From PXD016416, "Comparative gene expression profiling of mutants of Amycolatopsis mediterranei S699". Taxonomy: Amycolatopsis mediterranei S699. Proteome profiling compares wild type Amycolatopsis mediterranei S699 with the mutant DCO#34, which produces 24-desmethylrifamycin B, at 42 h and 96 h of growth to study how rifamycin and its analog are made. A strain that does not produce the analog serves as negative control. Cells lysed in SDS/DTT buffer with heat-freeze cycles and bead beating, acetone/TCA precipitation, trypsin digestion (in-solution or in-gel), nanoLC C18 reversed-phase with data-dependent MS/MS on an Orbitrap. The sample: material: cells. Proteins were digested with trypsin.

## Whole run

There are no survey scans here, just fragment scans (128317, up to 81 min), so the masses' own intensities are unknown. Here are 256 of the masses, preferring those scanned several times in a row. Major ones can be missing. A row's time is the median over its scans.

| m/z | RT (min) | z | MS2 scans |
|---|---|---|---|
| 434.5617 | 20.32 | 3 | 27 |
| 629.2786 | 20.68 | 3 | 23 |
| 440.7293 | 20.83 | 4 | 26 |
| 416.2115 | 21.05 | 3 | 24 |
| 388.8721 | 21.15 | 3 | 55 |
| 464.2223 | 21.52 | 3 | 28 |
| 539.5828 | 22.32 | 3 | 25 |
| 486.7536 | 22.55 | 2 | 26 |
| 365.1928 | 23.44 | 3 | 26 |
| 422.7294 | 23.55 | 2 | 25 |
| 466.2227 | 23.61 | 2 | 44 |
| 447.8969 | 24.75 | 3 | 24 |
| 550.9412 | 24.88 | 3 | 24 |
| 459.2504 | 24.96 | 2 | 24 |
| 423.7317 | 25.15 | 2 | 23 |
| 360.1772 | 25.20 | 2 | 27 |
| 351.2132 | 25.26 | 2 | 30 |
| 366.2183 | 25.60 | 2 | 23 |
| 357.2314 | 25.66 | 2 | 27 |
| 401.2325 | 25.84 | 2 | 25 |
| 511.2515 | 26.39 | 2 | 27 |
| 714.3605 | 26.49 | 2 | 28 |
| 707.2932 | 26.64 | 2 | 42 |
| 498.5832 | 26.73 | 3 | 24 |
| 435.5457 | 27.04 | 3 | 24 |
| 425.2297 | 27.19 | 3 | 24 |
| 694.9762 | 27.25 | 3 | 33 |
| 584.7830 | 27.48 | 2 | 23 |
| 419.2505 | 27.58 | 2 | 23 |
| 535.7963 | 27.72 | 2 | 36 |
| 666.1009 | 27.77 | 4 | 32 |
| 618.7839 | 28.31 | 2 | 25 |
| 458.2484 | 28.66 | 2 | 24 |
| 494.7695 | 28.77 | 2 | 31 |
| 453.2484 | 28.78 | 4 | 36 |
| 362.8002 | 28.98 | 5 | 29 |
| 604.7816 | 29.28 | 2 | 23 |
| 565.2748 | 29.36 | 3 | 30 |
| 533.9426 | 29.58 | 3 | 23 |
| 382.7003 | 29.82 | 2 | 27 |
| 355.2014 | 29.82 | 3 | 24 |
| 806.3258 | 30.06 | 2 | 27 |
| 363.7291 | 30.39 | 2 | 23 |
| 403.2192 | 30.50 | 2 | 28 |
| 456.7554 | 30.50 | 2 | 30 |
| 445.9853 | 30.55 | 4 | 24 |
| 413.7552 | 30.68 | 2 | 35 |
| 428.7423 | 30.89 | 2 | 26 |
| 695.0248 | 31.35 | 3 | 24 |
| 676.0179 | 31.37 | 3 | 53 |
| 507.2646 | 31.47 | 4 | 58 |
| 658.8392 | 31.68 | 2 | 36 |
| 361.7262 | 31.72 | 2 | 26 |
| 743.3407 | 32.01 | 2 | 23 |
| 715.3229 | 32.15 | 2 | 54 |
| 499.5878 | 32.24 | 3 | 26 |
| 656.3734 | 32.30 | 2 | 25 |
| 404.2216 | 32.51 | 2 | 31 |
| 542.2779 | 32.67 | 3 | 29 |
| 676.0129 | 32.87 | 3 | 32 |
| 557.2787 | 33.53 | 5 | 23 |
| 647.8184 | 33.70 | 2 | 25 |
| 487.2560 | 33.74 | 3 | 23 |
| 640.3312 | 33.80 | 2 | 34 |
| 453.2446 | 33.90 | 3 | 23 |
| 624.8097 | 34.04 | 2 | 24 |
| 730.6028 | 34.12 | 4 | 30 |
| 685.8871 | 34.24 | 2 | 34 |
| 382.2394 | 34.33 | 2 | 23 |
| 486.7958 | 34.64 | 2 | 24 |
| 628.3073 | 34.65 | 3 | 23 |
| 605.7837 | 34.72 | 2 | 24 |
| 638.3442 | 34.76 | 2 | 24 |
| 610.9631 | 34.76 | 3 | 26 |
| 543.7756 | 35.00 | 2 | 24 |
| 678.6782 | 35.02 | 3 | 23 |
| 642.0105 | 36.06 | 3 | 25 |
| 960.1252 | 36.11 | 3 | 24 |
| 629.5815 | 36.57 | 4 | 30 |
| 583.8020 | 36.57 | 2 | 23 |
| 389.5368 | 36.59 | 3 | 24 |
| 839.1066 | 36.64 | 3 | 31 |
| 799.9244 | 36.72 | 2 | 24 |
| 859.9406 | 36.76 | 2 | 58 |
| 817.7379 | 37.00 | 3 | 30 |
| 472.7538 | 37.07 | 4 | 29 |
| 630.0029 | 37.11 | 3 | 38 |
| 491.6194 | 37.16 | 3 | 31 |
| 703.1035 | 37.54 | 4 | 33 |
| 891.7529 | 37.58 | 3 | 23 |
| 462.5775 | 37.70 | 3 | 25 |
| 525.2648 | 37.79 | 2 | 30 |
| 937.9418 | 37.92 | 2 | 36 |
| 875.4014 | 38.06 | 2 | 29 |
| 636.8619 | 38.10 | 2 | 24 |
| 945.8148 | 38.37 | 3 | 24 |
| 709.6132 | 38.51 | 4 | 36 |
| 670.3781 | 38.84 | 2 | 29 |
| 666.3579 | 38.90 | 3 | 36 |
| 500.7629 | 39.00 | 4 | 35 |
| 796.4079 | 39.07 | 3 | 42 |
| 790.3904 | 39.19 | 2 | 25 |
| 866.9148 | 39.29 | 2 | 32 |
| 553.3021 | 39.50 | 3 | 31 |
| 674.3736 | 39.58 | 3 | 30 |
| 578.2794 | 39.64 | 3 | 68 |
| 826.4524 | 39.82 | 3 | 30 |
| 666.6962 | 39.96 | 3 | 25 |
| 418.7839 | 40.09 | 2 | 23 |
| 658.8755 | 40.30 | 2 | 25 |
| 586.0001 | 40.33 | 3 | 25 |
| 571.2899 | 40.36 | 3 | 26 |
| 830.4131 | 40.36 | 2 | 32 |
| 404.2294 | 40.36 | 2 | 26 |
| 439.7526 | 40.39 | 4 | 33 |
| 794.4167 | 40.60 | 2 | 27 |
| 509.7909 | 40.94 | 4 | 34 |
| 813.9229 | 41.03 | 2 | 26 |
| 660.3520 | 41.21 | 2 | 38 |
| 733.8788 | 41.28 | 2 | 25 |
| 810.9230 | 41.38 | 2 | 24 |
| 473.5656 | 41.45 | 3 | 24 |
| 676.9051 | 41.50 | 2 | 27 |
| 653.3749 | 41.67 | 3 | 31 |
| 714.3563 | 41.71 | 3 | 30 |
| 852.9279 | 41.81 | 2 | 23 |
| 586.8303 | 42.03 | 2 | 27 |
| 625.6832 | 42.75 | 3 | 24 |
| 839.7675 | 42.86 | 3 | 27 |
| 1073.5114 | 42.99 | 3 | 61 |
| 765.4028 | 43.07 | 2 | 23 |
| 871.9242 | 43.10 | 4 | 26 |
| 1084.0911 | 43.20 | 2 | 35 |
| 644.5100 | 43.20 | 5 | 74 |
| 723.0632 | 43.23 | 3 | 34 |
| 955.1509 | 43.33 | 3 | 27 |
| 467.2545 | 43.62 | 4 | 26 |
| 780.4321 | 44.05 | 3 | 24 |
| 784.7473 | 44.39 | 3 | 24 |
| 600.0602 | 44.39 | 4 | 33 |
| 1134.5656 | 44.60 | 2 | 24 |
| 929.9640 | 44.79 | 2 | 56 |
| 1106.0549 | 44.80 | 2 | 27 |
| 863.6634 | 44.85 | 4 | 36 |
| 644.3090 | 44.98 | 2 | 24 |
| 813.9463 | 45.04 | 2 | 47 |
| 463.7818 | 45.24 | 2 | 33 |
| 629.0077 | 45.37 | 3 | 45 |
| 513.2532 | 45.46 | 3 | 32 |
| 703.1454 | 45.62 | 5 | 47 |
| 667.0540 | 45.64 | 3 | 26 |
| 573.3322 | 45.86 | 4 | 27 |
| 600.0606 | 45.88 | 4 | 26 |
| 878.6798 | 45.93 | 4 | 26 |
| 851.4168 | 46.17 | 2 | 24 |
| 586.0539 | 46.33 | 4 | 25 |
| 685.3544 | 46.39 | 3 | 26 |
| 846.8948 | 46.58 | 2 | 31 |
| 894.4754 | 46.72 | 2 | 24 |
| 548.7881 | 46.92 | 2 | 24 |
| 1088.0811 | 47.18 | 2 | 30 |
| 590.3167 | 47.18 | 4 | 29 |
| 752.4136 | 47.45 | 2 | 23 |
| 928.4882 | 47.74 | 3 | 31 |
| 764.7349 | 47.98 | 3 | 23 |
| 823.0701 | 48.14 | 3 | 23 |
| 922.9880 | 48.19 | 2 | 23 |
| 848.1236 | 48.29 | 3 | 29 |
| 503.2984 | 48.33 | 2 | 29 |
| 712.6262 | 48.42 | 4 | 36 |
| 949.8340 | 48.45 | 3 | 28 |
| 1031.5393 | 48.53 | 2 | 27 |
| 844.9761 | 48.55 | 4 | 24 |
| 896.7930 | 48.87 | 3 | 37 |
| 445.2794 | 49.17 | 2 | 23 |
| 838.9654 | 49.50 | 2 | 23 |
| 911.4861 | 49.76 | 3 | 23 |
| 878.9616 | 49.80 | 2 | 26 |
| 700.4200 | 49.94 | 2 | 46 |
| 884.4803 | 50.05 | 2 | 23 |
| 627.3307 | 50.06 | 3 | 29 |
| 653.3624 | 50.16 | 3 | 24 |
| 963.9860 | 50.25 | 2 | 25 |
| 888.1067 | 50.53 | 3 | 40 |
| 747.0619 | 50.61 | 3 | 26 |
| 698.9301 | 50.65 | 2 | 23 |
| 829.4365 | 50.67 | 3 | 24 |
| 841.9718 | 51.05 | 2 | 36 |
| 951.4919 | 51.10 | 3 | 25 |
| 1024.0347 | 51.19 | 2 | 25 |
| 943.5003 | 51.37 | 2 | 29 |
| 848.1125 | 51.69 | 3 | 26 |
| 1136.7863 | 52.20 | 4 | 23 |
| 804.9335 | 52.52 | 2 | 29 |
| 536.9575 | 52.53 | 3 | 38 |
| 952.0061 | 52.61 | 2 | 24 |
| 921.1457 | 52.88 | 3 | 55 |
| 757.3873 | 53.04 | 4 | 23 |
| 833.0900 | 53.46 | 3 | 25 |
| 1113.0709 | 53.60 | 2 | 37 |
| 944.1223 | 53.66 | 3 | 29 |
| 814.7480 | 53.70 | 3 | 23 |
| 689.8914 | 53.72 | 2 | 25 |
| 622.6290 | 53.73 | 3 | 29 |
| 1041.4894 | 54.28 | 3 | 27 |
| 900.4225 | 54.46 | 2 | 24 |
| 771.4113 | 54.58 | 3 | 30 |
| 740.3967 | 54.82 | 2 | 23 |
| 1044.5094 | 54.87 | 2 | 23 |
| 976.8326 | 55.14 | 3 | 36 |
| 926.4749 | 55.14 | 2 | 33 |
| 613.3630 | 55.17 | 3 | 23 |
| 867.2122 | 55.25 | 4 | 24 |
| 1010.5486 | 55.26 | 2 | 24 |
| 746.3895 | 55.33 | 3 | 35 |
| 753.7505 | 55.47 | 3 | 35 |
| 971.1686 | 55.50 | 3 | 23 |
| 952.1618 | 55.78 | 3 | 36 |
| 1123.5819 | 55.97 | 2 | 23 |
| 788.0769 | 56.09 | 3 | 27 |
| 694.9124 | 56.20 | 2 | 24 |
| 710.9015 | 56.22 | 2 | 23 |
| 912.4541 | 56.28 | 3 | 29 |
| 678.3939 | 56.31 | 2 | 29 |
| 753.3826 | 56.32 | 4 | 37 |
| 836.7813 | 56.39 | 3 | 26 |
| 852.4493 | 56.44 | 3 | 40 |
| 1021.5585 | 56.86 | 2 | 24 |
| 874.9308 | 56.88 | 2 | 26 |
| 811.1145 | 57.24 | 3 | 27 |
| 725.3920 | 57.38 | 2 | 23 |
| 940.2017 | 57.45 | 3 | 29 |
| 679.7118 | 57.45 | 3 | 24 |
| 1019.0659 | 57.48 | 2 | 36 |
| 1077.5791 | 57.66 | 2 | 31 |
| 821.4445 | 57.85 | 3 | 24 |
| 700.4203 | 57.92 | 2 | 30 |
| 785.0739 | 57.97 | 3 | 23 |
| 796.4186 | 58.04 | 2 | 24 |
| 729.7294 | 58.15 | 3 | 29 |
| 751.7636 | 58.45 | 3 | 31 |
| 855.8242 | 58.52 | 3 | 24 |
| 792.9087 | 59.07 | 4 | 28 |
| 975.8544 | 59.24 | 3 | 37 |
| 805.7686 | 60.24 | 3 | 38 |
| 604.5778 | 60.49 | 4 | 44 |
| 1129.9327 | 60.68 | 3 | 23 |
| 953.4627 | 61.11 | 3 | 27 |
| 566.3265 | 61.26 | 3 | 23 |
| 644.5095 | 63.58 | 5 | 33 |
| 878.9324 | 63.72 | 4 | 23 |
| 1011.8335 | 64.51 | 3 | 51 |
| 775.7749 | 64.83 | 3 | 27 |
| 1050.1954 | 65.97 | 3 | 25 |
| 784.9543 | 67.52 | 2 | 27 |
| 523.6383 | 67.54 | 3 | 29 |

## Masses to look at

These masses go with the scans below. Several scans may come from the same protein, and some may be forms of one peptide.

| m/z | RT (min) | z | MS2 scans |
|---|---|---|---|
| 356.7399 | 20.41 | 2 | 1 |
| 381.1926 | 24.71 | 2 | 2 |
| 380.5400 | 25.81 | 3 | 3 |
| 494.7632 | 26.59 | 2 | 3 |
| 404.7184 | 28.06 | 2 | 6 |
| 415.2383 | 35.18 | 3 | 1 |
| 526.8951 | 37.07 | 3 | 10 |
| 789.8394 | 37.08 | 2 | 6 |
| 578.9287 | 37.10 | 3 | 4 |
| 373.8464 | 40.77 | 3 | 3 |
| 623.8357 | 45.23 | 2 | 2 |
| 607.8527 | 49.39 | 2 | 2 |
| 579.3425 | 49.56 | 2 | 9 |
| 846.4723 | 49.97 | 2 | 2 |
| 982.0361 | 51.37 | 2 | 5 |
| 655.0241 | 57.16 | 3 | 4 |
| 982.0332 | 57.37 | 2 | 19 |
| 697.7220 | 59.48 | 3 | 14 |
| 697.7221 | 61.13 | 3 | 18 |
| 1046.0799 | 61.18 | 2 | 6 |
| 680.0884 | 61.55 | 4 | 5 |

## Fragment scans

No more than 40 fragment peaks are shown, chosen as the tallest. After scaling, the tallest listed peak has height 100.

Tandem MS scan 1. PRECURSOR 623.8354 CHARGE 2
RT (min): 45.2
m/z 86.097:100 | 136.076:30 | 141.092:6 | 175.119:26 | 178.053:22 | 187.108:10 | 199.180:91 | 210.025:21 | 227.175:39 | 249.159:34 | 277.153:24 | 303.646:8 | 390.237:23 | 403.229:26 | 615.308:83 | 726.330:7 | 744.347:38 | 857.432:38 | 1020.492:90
Best hit: LIYLEPDLDR 99%
Annotation: 86.097 (immonium L/I), 136.076 (immonium Y), 175.119 (y1), 199.180 (a2), 227.175 (b2), 249.159 (int IY-CO), 277.153 (int IY), 390.237 (b3), 403.229 (y3), 615.308 (y5), 744.347 (y6), 857.432 (y7), 1020.492 (y8)

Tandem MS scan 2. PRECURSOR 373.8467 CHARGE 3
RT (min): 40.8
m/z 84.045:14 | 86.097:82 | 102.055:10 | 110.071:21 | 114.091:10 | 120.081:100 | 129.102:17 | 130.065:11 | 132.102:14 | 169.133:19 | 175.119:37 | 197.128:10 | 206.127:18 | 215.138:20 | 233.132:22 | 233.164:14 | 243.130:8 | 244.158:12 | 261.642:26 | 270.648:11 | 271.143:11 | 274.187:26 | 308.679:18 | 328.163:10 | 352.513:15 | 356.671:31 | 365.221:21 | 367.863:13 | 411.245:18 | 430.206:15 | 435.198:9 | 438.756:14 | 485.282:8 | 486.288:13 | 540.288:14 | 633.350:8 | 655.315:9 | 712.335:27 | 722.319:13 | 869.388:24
Best hit: M(ox)LFGDEHVR 99%
Annotation: 84.045 (immonium E-H2O), 86.097 (immonium L/I), 102.055 (immonium E), 110.071 (immonium H), 120.081 (immonium F), 175.119 (y1), 197.128 (b2-CH4SO), 206.127 (y3^2), 233.132 (a2), 261.642 (y4-H2O^2), 270.648 (y4^2), 274.187 (y2), 328.163 (y5^2), 352.513 (precursor-CH4SO^3), 356.671 (y6^2), 411.245 (y3), 430.206 (y7^2), 540.288 (y4), 655.315 (y5), 712.335 (y6)

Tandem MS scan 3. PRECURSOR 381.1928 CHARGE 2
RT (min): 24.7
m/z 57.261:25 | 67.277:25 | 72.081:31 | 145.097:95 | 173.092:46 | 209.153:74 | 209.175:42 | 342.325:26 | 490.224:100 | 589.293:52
Best hit: TAVGEER 65%
Annotation: 72.081 (immonium V), 145.097 (a2), 173.092 (b2), 490.224 (y4), 589.293 (y5)

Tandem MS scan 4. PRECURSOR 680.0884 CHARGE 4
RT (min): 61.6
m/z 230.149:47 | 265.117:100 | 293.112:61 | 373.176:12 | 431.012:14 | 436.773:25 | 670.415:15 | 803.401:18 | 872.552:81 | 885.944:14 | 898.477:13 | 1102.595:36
Best hit: YEETDGEVGHEWKEGVPTLVLTTK 60%
Annotation: 230.149 (y2-H2O), 265.117 (a2), 293.112 (b2), 436.773 (y8^2), 872.552 (y8)

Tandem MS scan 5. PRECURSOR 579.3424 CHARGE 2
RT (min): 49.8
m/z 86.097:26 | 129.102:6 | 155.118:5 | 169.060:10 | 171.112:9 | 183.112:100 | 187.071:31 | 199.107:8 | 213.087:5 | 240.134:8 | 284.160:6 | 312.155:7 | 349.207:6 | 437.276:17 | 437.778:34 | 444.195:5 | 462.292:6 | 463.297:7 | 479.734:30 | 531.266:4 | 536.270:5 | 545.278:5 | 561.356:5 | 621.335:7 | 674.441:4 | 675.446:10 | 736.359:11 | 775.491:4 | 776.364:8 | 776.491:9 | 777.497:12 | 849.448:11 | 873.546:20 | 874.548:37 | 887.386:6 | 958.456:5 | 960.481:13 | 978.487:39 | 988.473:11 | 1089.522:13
Best hit: EGVPTLVLTTK 99%
Annotation: 86.097 (immonium L/I), 129.102 (y1-H2O), 169.060 (b2-H2O), 187.071 (b2), 349.207 (y3), 462.292 (y4), 561.356 (y5), 674.441 (y6), 775.491 (y7)

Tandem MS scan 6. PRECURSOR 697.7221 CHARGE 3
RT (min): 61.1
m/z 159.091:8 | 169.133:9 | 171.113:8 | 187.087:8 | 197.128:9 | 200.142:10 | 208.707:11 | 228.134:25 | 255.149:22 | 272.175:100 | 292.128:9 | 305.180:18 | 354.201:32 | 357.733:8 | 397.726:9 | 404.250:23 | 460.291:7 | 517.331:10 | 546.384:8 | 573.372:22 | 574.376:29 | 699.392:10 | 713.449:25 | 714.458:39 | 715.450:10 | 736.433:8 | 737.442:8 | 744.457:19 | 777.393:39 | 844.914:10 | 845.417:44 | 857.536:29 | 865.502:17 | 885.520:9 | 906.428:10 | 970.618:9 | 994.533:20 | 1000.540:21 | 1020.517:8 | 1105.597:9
Best hit: KFALIYQEVDGNPVIVASK 90%
Annotation: 305.180 (y3), 404.250 (y4), 460.291 (b4), 517.331 (y5), 573.372 (b5), 713.449 (y7), 736.433 (b6)

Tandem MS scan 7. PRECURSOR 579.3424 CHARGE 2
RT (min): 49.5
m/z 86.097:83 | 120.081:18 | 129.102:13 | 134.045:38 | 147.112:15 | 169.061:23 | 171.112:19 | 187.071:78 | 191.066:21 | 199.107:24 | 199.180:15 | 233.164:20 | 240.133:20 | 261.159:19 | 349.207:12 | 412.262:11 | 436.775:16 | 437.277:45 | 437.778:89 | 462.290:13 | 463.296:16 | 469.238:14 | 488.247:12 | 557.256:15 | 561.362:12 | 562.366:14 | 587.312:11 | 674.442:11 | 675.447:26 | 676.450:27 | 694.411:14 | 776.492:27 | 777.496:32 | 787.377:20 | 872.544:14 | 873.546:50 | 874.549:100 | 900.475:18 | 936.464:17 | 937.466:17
The same precursor as scan 5 and at about the same time. The peaks in common include that scan's b2, y3, y4, y5 and y6.
Best hit: EGVPTLVLTTK 99%
Annotation: 86.097 (immonium L/I), 129.102 (y1-H2O), 147.112 (y1), 169.061 (b2-H2O), 187.071 (b2), 349.207 (y3), 436.775 (y8^2), 462.290 (y4), 561.362 (y5), 674.442 (y6), 872.544 (y8)

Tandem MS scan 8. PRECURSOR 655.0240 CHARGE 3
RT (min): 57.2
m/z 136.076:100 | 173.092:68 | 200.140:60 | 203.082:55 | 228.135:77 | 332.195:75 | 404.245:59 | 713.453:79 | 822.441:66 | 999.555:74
Against scan 6, the neutral mass is about 128.09 Da lighter. Recurring here: scan 6's y4 and y7. Shifted by that mass: scan 6's b4 to 332.195 (b3 here).
Best hit: FALIYQEVDGNPVIVASK 60%
Annotation: 136.076 (immonium Y), 332.195 (b3), 404.245 (y4), 713.453 (y7), 999.555 (y10)

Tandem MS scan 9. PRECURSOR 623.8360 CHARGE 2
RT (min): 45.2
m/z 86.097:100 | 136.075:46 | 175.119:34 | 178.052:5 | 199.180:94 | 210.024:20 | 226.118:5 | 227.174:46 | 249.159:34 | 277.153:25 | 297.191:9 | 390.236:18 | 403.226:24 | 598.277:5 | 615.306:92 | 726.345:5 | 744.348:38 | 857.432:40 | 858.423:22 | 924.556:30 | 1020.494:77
The same precursor as scan 1 and at about the same time. Recurring here: that scan's b2, b3, y1, y3, y5, y6, y7 and y8.
Best hit: LIYLEPDLDR 99%
Annotation: 86.097 (immonium L/I), 136.075 (immonium Y), 175.119 (y1), 199.180 (a2), 227.174 (b2), 249.159 (int IY-CO), 277.153 (int IY), 390.236 (b3), 403.226 (y3), 598.277 (y5-NH3), 615.306 (y5), 744.348 (y6), 857.432 (y7), 1020.494 (y8)

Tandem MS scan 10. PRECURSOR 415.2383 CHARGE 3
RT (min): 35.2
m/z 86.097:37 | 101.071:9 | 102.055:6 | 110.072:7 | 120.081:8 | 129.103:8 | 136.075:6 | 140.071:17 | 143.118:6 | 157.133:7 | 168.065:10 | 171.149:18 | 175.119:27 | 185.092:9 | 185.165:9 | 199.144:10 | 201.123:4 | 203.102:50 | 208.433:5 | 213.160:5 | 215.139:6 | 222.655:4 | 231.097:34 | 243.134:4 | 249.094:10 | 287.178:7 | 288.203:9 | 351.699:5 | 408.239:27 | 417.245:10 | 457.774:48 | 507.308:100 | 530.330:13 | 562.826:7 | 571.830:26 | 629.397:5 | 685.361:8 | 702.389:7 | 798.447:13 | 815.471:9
Best hit: TEVVLEEIRR 99%
Annotation: 86.097 (immonium L/I), 102.055 (immonium E), 171.149 (int VV-CO), 175.119 (y1), 185.165 (int VL-CO), 199.144 (int VV), 203.102 (a2), 213.160 (int VL), 215.139 (int LE-CO), 222.655 (y3^2), 231.097 (b2), 243.134 (int LE), 287.178 (y4^2), 351.699 (y5^2), 408.239 (y6^2), 457.774 (y7^2), 507.308 (y8^2), 562.826 (y9-H2O^2), 571.830 (y9^2), 685.361 (y5-NH3), 702.389 (y5), 798.447 (y6-NH3), 815.471 (y6)

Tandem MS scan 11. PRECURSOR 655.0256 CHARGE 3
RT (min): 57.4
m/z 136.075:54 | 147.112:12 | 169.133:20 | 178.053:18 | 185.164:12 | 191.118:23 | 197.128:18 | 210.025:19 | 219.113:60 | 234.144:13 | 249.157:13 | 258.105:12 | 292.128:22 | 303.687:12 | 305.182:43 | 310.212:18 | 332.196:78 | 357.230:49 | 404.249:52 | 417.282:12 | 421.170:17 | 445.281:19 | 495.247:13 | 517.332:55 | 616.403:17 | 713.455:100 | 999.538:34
Against scan 6, the neutral mass is about 128.09 Da lighter. Shared peaks include that scan's y3, y4, y5 and y7. Shifted by that mass: that scan's b4 to 332.196 (b3 here), b5 to 445.281 (b4 here).
Best hit: FALIYQEVDGNPVIVASK 99%
Annotation: 136.075 (immonium Y), 147.112 (y1), 169.133 (int PV-CO), 191.118 (a2), 197.128 (int PV), 219.113 (b2), 234.144 (y2), 292.128 (int YQ), 305.182 (y3), 310.212 (int PVI), 332.196 (b3), 357.230 (y7^2), 404.249 (y4), 417.282 (a4), 421.170 (int YQE), 445.281 (b4), 517.332 (y5), 616.403 (y6), 713.455 (y7), 999.538 (y10)

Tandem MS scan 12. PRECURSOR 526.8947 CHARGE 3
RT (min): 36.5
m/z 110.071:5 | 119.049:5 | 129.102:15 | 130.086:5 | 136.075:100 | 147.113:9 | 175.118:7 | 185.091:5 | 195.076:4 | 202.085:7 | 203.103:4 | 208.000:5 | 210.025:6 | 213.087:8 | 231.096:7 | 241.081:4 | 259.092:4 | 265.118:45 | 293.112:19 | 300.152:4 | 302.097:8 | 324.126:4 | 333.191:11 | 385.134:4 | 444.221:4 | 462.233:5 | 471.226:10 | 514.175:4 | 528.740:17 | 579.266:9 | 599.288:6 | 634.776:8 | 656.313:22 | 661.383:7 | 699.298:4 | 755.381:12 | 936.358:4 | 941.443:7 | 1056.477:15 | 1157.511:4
Best hit: YEETDGEVGHEWK 99%
Annotation: 110.071 (immonium H), 129.102 (y1-H2O), 130.086 (y1-NH3), 136.075 (immonium Y), 147.113 (y1), 203.103 (int ET-CO), 213.087 (int ET-H2O), 231.096 (int ET), 241.081 (int EE-H2O), 259.092 (int EE), 265.118 (a2), 293.112 (b2), 300.152 (y4^2), 302.097 (int DGE), 333.191 (y2), 444.221 (y3-H2O), 462.233 (y3), 471.226 (y8^2), 528.740 (y9^2), 579.266 (y10^2), 599.288 (y4), 634.776 (y11-H2O^2), 656.313 (y5), 699.298 (y12-H2O^2), 755.381 (y6), 941.443 (y8), 1056.477 (y9), 1157.511 (y10)

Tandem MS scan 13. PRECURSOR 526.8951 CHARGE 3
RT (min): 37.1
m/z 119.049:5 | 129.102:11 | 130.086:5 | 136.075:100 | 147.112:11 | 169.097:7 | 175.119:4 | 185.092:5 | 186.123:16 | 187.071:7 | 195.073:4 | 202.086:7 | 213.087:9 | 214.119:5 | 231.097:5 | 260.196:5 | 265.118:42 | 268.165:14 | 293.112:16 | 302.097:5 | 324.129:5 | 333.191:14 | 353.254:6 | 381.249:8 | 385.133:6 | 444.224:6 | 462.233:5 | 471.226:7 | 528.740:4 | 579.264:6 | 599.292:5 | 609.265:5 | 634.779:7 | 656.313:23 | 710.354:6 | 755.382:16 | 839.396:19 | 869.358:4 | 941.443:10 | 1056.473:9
The same precursor as scan 12. Shared peaks include scan 12's y4, y5, y6, y8, y8^2, y9, y9^2 and y10^2.
Best hit: YEETDGEVGHEWK 99%
Annotation: 129.102 (y1-H2O), 130.086 (y1-NH3), 136.075 (immonium Y), 147.112 (y1), 187.071 (int GE), 213.087 (int ET-H2O), 231.097 (int ET), 265.118 (a2), 293.112 (b2), 302.097 (int DGE), 324.129 (int GHE), 333.191 (y2), 444.224 (y3-H2O), 462.233 (y3), 471.226 (y8^2), 528.740 (y9^2), 579.264 (y10^2), 599.292 (y4), 634.779 (y11-H2O^2), 656.313 (y5), 755.382 (y6), 941.443 (y8), 1056.473 (y9)

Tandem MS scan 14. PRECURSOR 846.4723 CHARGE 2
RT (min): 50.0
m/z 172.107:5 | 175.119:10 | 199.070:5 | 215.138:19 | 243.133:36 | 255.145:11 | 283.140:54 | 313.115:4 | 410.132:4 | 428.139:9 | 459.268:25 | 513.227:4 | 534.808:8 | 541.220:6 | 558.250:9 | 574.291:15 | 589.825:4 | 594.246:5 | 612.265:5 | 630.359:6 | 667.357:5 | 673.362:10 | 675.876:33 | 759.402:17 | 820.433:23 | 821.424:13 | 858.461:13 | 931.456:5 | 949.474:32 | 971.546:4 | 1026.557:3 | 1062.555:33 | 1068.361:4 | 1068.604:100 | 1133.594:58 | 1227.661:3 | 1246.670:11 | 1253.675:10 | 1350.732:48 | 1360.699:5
Best hit: ELVPGQPLVEAELAAR 99%
Annotation: 175.119 (y1), 215.138 (a2), 243.133 (b2), 283.140 (int PGQ), 534.808 (y10^2), 589.825 (y11-H2O^2), 630.359 (y6), 667.357 (y13-NH3^2), 675.876 (y13^2), 759.402 (y7), 858.461 (y8), 971.546 (y9), 1068.604 (y10), 1253.675 (y12), 1350.732 (y13)
Further peaks fit a co-eluting peptide: GGSENLALEFVDQGVR, charge 2, m/z 845.93; its peaks: 459.268 (y4), 558.250 (b6), 574.291 (y5), 673.362 (y6), 820.433 (y7), 949.474 (y8), 1062.555 (y9), 1133.594 (y10), 1246.670 (y11)

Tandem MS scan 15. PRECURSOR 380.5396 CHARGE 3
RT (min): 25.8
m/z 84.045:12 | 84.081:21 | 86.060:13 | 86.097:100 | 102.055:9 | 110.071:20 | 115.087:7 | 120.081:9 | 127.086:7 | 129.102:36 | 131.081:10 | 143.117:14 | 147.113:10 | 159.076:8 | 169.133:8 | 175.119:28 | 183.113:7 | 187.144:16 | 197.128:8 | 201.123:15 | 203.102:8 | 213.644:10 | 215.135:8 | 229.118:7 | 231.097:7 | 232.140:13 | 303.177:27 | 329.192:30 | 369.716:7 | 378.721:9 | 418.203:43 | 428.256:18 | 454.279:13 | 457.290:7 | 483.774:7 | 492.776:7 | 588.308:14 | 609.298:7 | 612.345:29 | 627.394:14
Best hit: unknown

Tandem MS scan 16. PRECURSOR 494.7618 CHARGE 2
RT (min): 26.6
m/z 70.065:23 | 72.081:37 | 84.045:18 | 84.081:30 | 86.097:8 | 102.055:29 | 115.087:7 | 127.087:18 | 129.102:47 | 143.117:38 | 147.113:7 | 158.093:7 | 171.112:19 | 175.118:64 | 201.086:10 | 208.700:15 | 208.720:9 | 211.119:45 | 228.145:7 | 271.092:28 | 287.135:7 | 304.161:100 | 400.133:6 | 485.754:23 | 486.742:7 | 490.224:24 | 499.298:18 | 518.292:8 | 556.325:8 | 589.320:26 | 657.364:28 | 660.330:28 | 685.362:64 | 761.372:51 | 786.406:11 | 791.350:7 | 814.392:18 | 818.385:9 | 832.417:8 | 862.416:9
Best hit: ARTAVGEER 99%
Annotation: 72.081 (immonium V), 84.045 (immonium E-H2O), 102.055 (immonium E), 143.117 (int AV-CO), 158.093 (y1-NH3), 171.112 (int AV), 175.118 (y1), 211.119 (b2-NH3), 228.145 (b2), 287.135 (y2-NH3), 304.161 (y2), 485.754 (precursor-H2O^2), 490.224 (y4), 499.298 (b5), 657.364 (a7), 660.330 (y6), 685.362 (b7), 761.372 (y7)

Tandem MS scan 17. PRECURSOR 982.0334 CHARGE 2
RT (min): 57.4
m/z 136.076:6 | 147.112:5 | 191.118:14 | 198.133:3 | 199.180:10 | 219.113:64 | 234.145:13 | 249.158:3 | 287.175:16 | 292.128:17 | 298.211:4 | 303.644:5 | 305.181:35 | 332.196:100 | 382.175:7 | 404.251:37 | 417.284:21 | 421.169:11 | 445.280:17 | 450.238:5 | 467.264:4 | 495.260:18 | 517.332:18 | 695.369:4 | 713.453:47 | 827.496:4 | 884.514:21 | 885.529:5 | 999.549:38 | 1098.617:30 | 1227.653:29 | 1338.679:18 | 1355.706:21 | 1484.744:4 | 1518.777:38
Same neutral mass as scan 11, at another charge and at about the same time. Shared peaks include scan 11's b4, y1, y2, y3, y4, y5, y7 and y10.
Best hit: FALIYQEVDGNPVIVASK 99%
Annotation: 136.076 (immonium Y), 147.112 (y1), 191.118 (a2), 219.113 (b2), 234.145 (y2), 287.175 (y3-H2O), 292.128 (int YQ), 298.211 (int ALI), 305.181 (y3), 332.196 (b3), 404.251 (y4), 417.284 (a4), 421.169 (int YQE), 445.280 (b4), 517.332 (y5), 713.453 (y7), 827.496 (y8), 884.514 (y9), 999.549 (y10), 1098.617 (y11), 1227.653 (y12), 1338.679 (y13-NH3), 1355.706 (y13), 1518.777 (y14)

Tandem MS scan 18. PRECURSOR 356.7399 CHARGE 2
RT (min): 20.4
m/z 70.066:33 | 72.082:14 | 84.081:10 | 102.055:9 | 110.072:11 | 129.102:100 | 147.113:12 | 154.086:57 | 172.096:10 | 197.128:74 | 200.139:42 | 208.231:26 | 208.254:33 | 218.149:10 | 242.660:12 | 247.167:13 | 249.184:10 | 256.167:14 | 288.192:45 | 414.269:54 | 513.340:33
Best hit: AKVPVAK 98%
Annotation: 70.066 (immonium P), 72.082 (immonium V), 84.081 (immonium K-NH3), 129.102 (y1-H2O), 147.113 (y1), 200.139 (b2), 218.149 (y2), 414.269 (y4), 513.340 (y5)

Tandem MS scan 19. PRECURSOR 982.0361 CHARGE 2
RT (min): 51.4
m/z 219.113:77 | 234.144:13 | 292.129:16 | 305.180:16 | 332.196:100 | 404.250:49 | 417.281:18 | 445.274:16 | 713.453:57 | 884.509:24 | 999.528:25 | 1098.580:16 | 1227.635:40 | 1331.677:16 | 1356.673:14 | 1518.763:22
Same neutral mass as scan 11, in a different charge state, but 6 min earlier. Shared peaks include that scan's b2, b3, b4, y2, y3, y4, y7 and y10.
Best hit: FALIYQEVDGNPVIVASK 90%
Annotation: 219.113 (b2), 234.144 (y2), 292.129 (int YQ), 305.180 (y3), 332.196 (b3), 404.250 (y4), 417.281 (a4), 445.274 (b4), 713.453 (y7), 884.509 (y9), 999.528 (y10), 1227.635 (y12), 1518.763 (y14)

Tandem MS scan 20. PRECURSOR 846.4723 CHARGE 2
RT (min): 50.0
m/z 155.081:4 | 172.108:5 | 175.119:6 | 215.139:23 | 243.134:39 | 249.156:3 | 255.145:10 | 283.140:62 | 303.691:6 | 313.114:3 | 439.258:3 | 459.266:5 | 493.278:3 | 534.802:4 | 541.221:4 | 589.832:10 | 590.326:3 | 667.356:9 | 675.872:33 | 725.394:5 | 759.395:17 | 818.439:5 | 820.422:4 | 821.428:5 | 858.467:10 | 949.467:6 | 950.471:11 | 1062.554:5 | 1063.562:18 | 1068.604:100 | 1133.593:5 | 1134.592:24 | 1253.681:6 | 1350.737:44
Same precursor as scan 14 and at about the same time. Recurring here: scan 14's y1, y7, y8, y10, y10^2, y12, y13 and y13^2.
Best hit: ELVPGQPLVEAELAAR 90%
Annotation: 155.081 (int PG), 175.119 (y1), 215.139 (a2), 243.134 (b2), 283.140 (int PGQ), 439.258 (b4), 493.278 (int PGQPL), 534.802 (y10^2), 589.832 (y11-H2O^2), 590.326 (y11-NH3^2), 667.356 (y13-NH3^2), 675.872 (y13^2), 759.395 (y7), 858.467 (y8), 1068.604 (y10), 1253.681 (y12), 1350.737 (y13)
Further peaks fit a co-eluting peptide: GGSENLALEFVDQGVR, charge 2, m/z 845.93; its peaks: 459.266 (y4), 949.467 (y8), 1062.554 (y9), 1133.593 (y10)

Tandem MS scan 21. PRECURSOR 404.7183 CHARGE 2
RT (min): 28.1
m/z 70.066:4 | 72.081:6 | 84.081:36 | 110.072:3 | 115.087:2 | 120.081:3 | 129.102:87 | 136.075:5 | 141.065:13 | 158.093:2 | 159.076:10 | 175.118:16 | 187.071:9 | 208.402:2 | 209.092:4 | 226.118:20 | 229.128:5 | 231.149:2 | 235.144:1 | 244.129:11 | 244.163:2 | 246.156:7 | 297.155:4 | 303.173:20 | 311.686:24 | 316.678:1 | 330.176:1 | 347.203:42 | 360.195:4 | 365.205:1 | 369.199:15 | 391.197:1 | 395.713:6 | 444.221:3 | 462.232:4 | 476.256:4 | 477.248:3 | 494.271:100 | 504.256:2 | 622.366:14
Best hit: ADKFTAR 99%
Annotation: 84.081 (immonium K-NH3), 120.081 (immonium F), 158.093 (y1-NH3), 159.076 (a2), 175.118 (y1), 187.071 (b2), 229.128 (y2-NH3), 244.129 (int DK), 246.156 (y2), 297.155 (b3-H2O), 303.173 (y5-NH3^2), 311.686 (y5^2), 330.176 (y3-NH3), 347.203 (y3), 360.195 (y6-H2O^2), 369.199 (y6^2), 391.197 (int DKF), 395.713 (precursor-H2O^2), 444.221 (b4-H2O), 462.232 (b4), 476.256 (y4-H2O), 477.248 (y4-NH3), 494.271 (y4), 622.366 (y5)

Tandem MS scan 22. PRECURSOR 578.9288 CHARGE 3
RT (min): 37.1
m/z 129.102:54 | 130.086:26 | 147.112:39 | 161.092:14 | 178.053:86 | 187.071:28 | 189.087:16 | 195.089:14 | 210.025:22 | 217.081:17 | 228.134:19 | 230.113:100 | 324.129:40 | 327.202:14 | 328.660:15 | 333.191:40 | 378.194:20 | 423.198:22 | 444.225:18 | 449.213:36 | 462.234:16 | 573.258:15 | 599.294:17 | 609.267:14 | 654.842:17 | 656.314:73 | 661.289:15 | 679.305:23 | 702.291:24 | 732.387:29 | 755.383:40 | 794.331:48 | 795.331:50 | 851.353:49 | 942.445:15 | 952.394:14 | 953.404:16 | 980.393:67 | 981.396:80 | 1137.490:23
Against scan 13, this peptide measures about 156.10 Da heavier. Recurring here: scan 13's y1, y2, y3, y4, y5 and y6. Shifted by that mass: scan 13's b2 to 449.213 (b3 here).
Best hit: RYEETDGEVGHEWK 99%
Annotation: 129.102 (y1-H2O), 130.086 (y1-NH3), 147.112 (y1), 187.071 (int GE), 189.087 (int TD-CO), 195.089 (int GH), 217.081 (int TD), 324.129 (int GHE), 328.660 (y5^2), 333.191 (y2), 378.194 (y6^2), 423.198 (int EVGH), 444.225 (y3-H2O), 449.213 (b3), 462.234 (y3), 573.258 (precursor-NH3^3), 599.294 (y4), 656.314 (y5), 661.289 (b5-H2O), 679.305 (b5), 755.383 (y6), 794.331 (b6), 795.331 (b6 13C), 851.353 (b7), 952.394 (a8), 953.404 (a8 13C), 980.393 (b8), 981.396 (b8 13C)

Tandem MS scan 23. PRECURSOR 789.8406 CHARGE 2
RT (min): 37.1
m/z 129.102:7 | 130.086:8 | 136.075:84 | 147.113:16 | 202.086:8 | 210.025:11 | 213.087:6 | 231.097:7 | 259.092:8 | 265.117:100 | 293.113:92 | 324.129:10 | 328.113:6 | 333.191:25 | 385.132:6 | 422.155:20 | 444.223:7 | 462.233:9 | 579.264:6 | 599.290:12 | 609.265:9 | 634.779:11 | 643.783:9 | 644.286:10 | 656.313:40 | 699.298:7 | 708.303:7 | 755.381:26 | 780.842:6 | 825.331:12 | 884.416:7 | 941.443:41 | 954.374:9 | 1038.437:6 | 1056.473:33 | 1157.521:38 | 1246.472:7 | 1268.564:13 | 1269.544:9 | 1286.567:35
The same neutral mass as scan 13, at another charge and at about the same time. Shared peaks include scan 13's y2, y3, y4, y5, y6, y8, y9 and y10^2.
Best hit: YEETDGEVGHEWK 99%
Annotation: 129.102 (y1-H2O), 130.086 (y1-NH3), 136.075 (immonium Y), 147.113 (y1), 213.087 (int ET-H2O), 231.097 (int ET), 259.092 (int EE), 265.117 (a2), 293.113 (b2), 324.129 (int GHE), 333.191 (y2), 422.155 (b3), 444.223 (y3-H2O), 462.233 (y3), 579.264 (y10^2), 599.290 (y4), 634.779 (y11-H2O^2), 643.783 (y11^2), 644.286 (y11^2 13C), 656.313 (y5), 699.298 (y12-H2O^2), 708.303 (y12^2), 755.381 (y6), 884.416 (y7), 941.443 (y8), 1056.473 (y9), 1157.521 (y10), 1246.472 (b11), 1269.544 (y11-NH3), 1286.567 (y11)

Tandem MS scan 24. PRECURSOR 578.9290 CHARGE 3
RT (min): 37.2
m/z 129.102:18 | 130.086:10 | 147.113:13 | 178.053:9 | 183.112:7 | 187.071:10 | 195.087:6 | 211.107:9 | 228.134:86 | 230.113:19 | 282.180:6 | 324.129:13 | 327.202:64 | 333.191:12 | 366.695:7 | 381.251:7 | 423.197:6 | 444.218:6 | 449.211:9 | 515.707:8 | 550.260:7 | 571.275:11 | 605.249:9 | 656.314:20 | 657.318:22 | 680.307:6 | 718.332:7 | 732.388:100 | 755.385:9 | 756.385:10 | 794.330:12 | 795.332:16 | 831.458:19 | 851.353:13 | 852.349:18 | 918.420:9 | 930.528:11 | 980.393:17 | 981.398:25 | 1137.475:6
The same precursor as scan 22 and at about the same time. Shared peaks include scan 22's b3, b6, b7, b8, y1, y2, y5 and y6.
Best hit: RYEETDGEVGHEWK 99%
Annotation: 129.102 (y1-H2O), 130.086 (y1-NH3), 147.113 (y1), 333.191 (y2), 449.211 (b3), 656.314 (y5), 755.385 (y6), 794.330 (b6), 851.353 (b7), 980.393 (b8)

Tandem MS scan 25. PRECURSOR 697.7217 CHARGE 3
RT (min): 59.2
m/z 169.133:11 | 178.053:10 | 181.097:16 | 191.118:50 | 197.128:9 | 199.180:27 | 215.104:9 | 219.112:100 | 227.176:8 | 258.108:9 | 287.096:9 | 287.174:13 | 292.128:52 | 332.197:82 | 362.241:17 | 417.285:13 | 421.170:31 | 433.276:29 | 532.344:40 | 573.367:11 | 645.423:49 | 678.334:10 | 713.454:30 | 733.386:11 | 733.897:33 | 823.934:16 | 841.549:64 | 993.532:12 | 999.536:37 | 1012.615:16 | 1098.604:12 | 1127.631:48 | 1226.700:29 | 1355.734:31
Best hit: no reliable match

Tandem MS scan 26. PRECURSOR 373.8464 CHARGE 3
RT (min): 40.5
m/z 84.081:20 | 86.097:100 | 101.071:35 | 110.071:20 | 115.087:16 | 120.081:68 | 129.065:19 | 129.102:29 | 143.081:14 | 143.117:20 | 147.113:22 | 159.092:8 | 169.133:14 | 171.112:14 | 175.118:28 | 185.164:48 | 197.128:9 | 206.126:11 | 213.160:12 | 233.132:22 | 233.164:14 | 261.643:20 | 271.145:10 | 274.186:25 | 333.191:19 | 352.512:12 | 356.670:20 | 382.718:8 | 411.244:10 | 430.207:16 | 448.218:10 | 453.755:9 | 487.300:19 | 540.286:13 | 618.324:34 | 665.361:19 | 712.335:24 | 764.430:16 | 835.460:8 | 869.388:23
The same precursor as scan 2 and at about the same time. The peaks in common include that scan's y1, y2, y3, y3^2, y4, y6, y6^2 and y7^2.
Best hit: M(ox)LFGDEHVR 99%
Annotation: 86.097 (immonium L/I), 110.071 (immonium H), 120.081 (immonium F), 175.118 (y1), 197.128 (b2-CH4SO), 206.126 (y3^2), 233.132 (a2), 261.643 (y4-H2O^2), 274.186 (y2), 352.512 (precursor-CH4SO^3), 356.670 (y6^2), 411.244 (y3), 430.207 (y7^2), 540.286 (y4), 712.335 (y6)

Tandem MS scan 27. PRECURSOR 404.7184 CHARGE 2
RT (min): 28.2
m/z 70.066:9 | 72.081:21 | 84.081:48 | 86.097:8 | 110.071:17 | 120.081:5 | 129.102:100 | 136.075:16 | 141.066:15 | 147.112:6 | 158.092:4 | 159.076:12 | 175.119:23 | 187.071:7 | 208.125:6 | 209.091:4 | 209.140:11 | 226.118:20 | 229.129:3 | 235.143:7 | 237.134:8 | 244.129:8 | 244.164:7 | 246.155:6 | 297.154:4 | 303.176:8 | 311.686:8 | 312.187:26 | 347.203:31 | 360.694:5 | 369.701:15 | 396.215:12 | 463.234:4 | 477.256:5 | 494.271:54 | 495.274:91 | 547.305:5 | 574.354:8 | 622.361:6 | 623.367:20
The same precursor as scan 21 and at about the same time. The peaks in common include that scan's b2, y1, y2, y3, y4, y5 and y5^2.
Best hit: ADKFTAR 99%
Annotation: 84.081 (immonium K-NH3), 120.081 (immonium F), 158.092 (y1-NH3), 159.076 (a2), 175.119 (y1), 187.071 (b2), 229.129 (y2-NH3), 246.155 (y2), 297.154 (b3-H2O), 303.176 (y5-NH3^2), 311.686 (y5^2), 347.203 (y3), 494.271 (y4), 622.361 (y5)

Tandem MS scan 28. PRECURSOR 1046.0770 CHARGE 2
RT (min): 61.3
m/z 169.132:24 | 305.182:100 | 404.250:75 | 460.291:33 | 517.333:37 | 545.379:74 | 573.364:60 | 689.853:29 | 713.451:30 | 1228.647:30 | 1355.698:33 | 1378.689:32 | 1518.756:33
Same neutral mass as scan 6, in a different charge state and at about the same time. The peaks in common include that scan's b4, b5, y3, y4, y5 and y7.
Best hit: KFALIYQEVDGNPVIVASK 90%
Annotation: 305.182 (y3), 404.250 (y4), 460.291 (b4), 517.333 (y5), 545.379 (a5), 573.364 (b5), 689.853 (b12^2), 713.451 (y7), 1355.698 (y13), 1378.689 (b12), 1518.756 (y14)

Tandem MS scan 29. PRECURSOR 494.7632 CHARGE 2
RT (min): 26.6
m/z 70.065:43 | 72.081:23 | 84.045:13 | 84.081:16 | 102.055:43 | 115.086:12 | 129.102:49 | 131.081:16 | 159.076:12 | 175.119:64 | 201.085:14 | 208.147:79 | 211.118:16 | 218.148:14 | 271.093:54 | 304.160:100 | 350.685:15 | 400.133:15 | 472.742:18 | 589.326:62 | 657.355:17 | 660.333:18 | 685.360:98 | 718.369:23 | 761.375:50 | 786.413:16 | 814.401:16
Same precursor as scan 16 and at about the same time. Shared peaks include scan 16's b7, y1, y2, y6 and y7.
Best hit: ARTAVGEER 98%
Annotation: 72.081 (immonium V), 84.045 (immonium E-H2O), 102.055 (immonium E), 175.119 (y1), 211.118 (b2-NH3), 304.160 (y2), 660.333 (y6), 685.360 (b7), 761.375 (y7), 786.413 (a8), 814.401 (b8)

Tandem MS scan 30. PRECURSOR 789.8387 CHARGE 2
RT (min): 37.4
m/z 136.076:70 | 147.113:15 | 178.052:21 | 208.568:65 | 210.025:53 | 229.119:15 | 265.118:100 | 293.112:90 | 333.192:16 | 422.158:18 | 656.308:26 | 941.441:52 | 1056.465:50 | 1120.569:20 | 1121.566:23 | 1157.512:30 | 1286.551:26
The same neutral mass as scan 12, in a different charge state. The peaks in common include scan 12's b2, y1, y2, y5, y8, y9 and y10.
Best hit: YEETDGEVGHEWK 99%
Annotation: 136.076 (immonium Y), 147.113 (y1), 229.119 (int EV), 265.118 (a2), 293.112 (b2), 333.192 (y2), 422.158 (b3), 656.308 (y5), 941.441 (y8), 1056.465 (y9), 1157.512 (y10), 1286.551 (y11)

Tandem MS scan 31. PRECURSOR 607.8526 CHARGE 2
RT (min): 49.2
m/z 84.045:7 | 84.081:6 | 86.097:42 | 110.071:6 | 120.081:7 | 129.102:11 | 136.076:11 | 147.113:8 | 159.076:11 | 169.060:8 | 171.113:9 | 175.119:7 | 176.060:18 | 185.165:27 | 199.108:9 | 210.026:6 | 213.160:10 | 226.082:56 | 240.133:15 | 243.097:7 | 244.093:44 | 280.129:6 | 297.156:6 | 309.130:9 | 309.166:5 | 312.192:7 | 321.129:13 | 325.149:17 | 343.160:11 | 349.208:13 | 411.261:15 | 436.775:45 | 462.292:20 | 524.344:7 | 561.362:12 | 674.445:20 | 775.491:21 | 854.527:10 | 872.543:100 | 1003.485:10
Against scan 5, this peptide measures about 57.02 Da heavier. Shared peaks include scan 5's y3, y4, y5, y6 and y7. Shifted by that mass: that scan's b2 to 244.093.
Best hit: E(cam)GVPTLVLTTK 65% or (cam)-EGVPTLVLTTK 5%
Localization is not certain.
Annotation, taking the likeliest candidate: 84.081 (immonium K-NH3), 86.097 (immonium L/I), 129.102 (y1-H2O), 147.113 (y1), 159.076 (a1), 171.113 (int PT-CO), 185.165 (int LV-CO), 199.108 (int PT), 213.160 (int LV), 226.082 (b2-H2O), 244.093 (b2), 312.192 (int PTL), 325.149 (b3-H2O), 343.160 (b3), 349.208 (y3), 411.261 (int VPTL), 436.775 (y8^2), 462.292 (y4), 524.344 (int PTLVL), 561.362 (y5), 674.445 (y6), 775.491 (y7), 854.527 (y8-H2O), 872.543 (y8)

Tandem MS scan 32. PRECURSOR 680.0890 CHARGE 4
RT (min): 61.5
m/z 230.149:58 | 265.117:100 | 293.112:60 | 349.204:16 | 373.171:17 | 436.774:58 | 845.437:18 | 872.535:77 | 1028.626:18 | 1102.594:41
Relative to scan 7, the neutral mass is about 1559.66 Da heavier. Recurring here: that scan's y3, y8 and y8^2.
Best hit: YEETDGEVGHEWKEGVPTLVLTTK 60%
Annotation: 230.149 (y2-H2O), 265.117 (a2), 293.112 (b2), 349.204 (y3), 436.774 (y8^2), 872.535 (y8), 1028.626 (y10)

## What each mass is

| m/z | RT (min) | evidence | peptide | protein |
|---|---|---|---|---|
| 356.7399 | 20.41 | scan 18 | AKVPVAK | Cation diffusion facilitator family transporter (A0A9R0P5F8) |
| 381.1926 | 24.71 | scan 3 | TAVGEER (uncertain) | Nitroreductase (A0A9R0P3I8), if the peptide is right |
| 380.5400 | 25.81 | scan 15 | unlabelled | - |
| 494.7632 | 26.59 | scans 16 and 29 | ARTAVGEER | Nitroreductase (A0A9R0P3I8) |
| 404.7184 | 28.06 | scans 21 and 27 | ADKFTAR | Nitroreductase (A0A9R0P3I8) |
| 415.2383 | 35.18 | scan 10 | TEVVLEEIRR | GntR family transcriptional regulator (A0A9R0P3K3) |
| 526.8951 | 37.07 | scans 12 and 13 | YEETDGEVGHEWK | Nitroreductase (A0A9R0P3I8) |
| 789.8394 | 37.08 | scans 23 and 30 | YEETDGEVGHEWK | Nitroreductase (A0A9R0P3I8) |
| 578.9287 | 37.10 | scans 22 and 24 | RYEETDGEVGHEWK | Nitroreductase (A0A9R0P3I8) |
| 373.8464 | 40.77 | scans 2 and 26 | M(ox)LFGDEHVR | Nitroreductase (A0A9R0P3I8) |
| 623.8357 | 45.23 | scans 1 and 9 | LIYLEPDLDR | Cation diffusion facilitator family transporter (A0A9R0P5F8) |
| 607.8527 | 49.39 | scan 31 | E(cam)GVPTLVLTTK (uncertain) | Nitroreductase (A0A9R0P3I8), if the peptide is right |
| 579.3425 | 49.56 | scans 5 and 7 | EGVPTLVLTTK | Nitroreductase (A0A9R0P3I8) |
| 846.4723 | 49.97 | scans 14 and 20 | ELVPGQPLVEAELAAR | GntR family transcriptional regulator (A0A9R0P3K3) |
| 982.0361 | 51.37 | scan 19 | FALIYQEVDGNPVIVASK | Nitroreductase (A0A9R0P3I8) |
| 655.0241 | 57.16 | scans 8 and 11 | FALIYQEVDGNPVIVASK | Nitroreductase (A0A9R0P3I8) |
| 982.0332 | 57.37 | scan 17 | FALIYQEVDGNPVIVASK | Nitroreductase (A0A9R0P3I8) |
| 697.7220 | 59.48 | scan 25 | unlabelled | - |
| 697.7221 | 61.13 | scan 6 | KFALIYQEVDGNPVIVASK | Nitroreductase (A0A9R0P3I8) |
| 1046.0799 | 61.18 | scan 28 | KFALIYQEVDGNPVIVASK | Nitroreductase (A0A9R0P3I8) |
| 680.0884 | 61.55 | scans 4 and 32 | YEETDGEVGHEWKEGVPTLVLTTK (uncertain) | Nitroreductase (A0A9R0P3I8), if the peptide is right |

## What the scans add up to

- Scans 1, 9 and 18: 2 peptides of Cation diffusion facilitator family transporter (RAM_41155, A0A9R0P5F8). These scans cover residues 285-301 of its 305 residues.
- Scans 2, 5, 6, 7, 11, 12, 13, 16, 17, 19, 21, 22, 23, 24, 26, 27, 28, 29 and 30: 8 peptides of Nitroreductase (RAM_35585, A0A9R0P3I8). These scans cover residues 1-34, 43-61 and 86-101 of its 134 residues. Scans 3, 4, 8, 31 and 32 may belong here too.
- Scans 10, 14 and 20: 2 peptides of GntR family transcriptional regulator (RAM_35875, A0A9R0P3K3). These scans cover residues 12-21 and 27-42 of its 217 residues.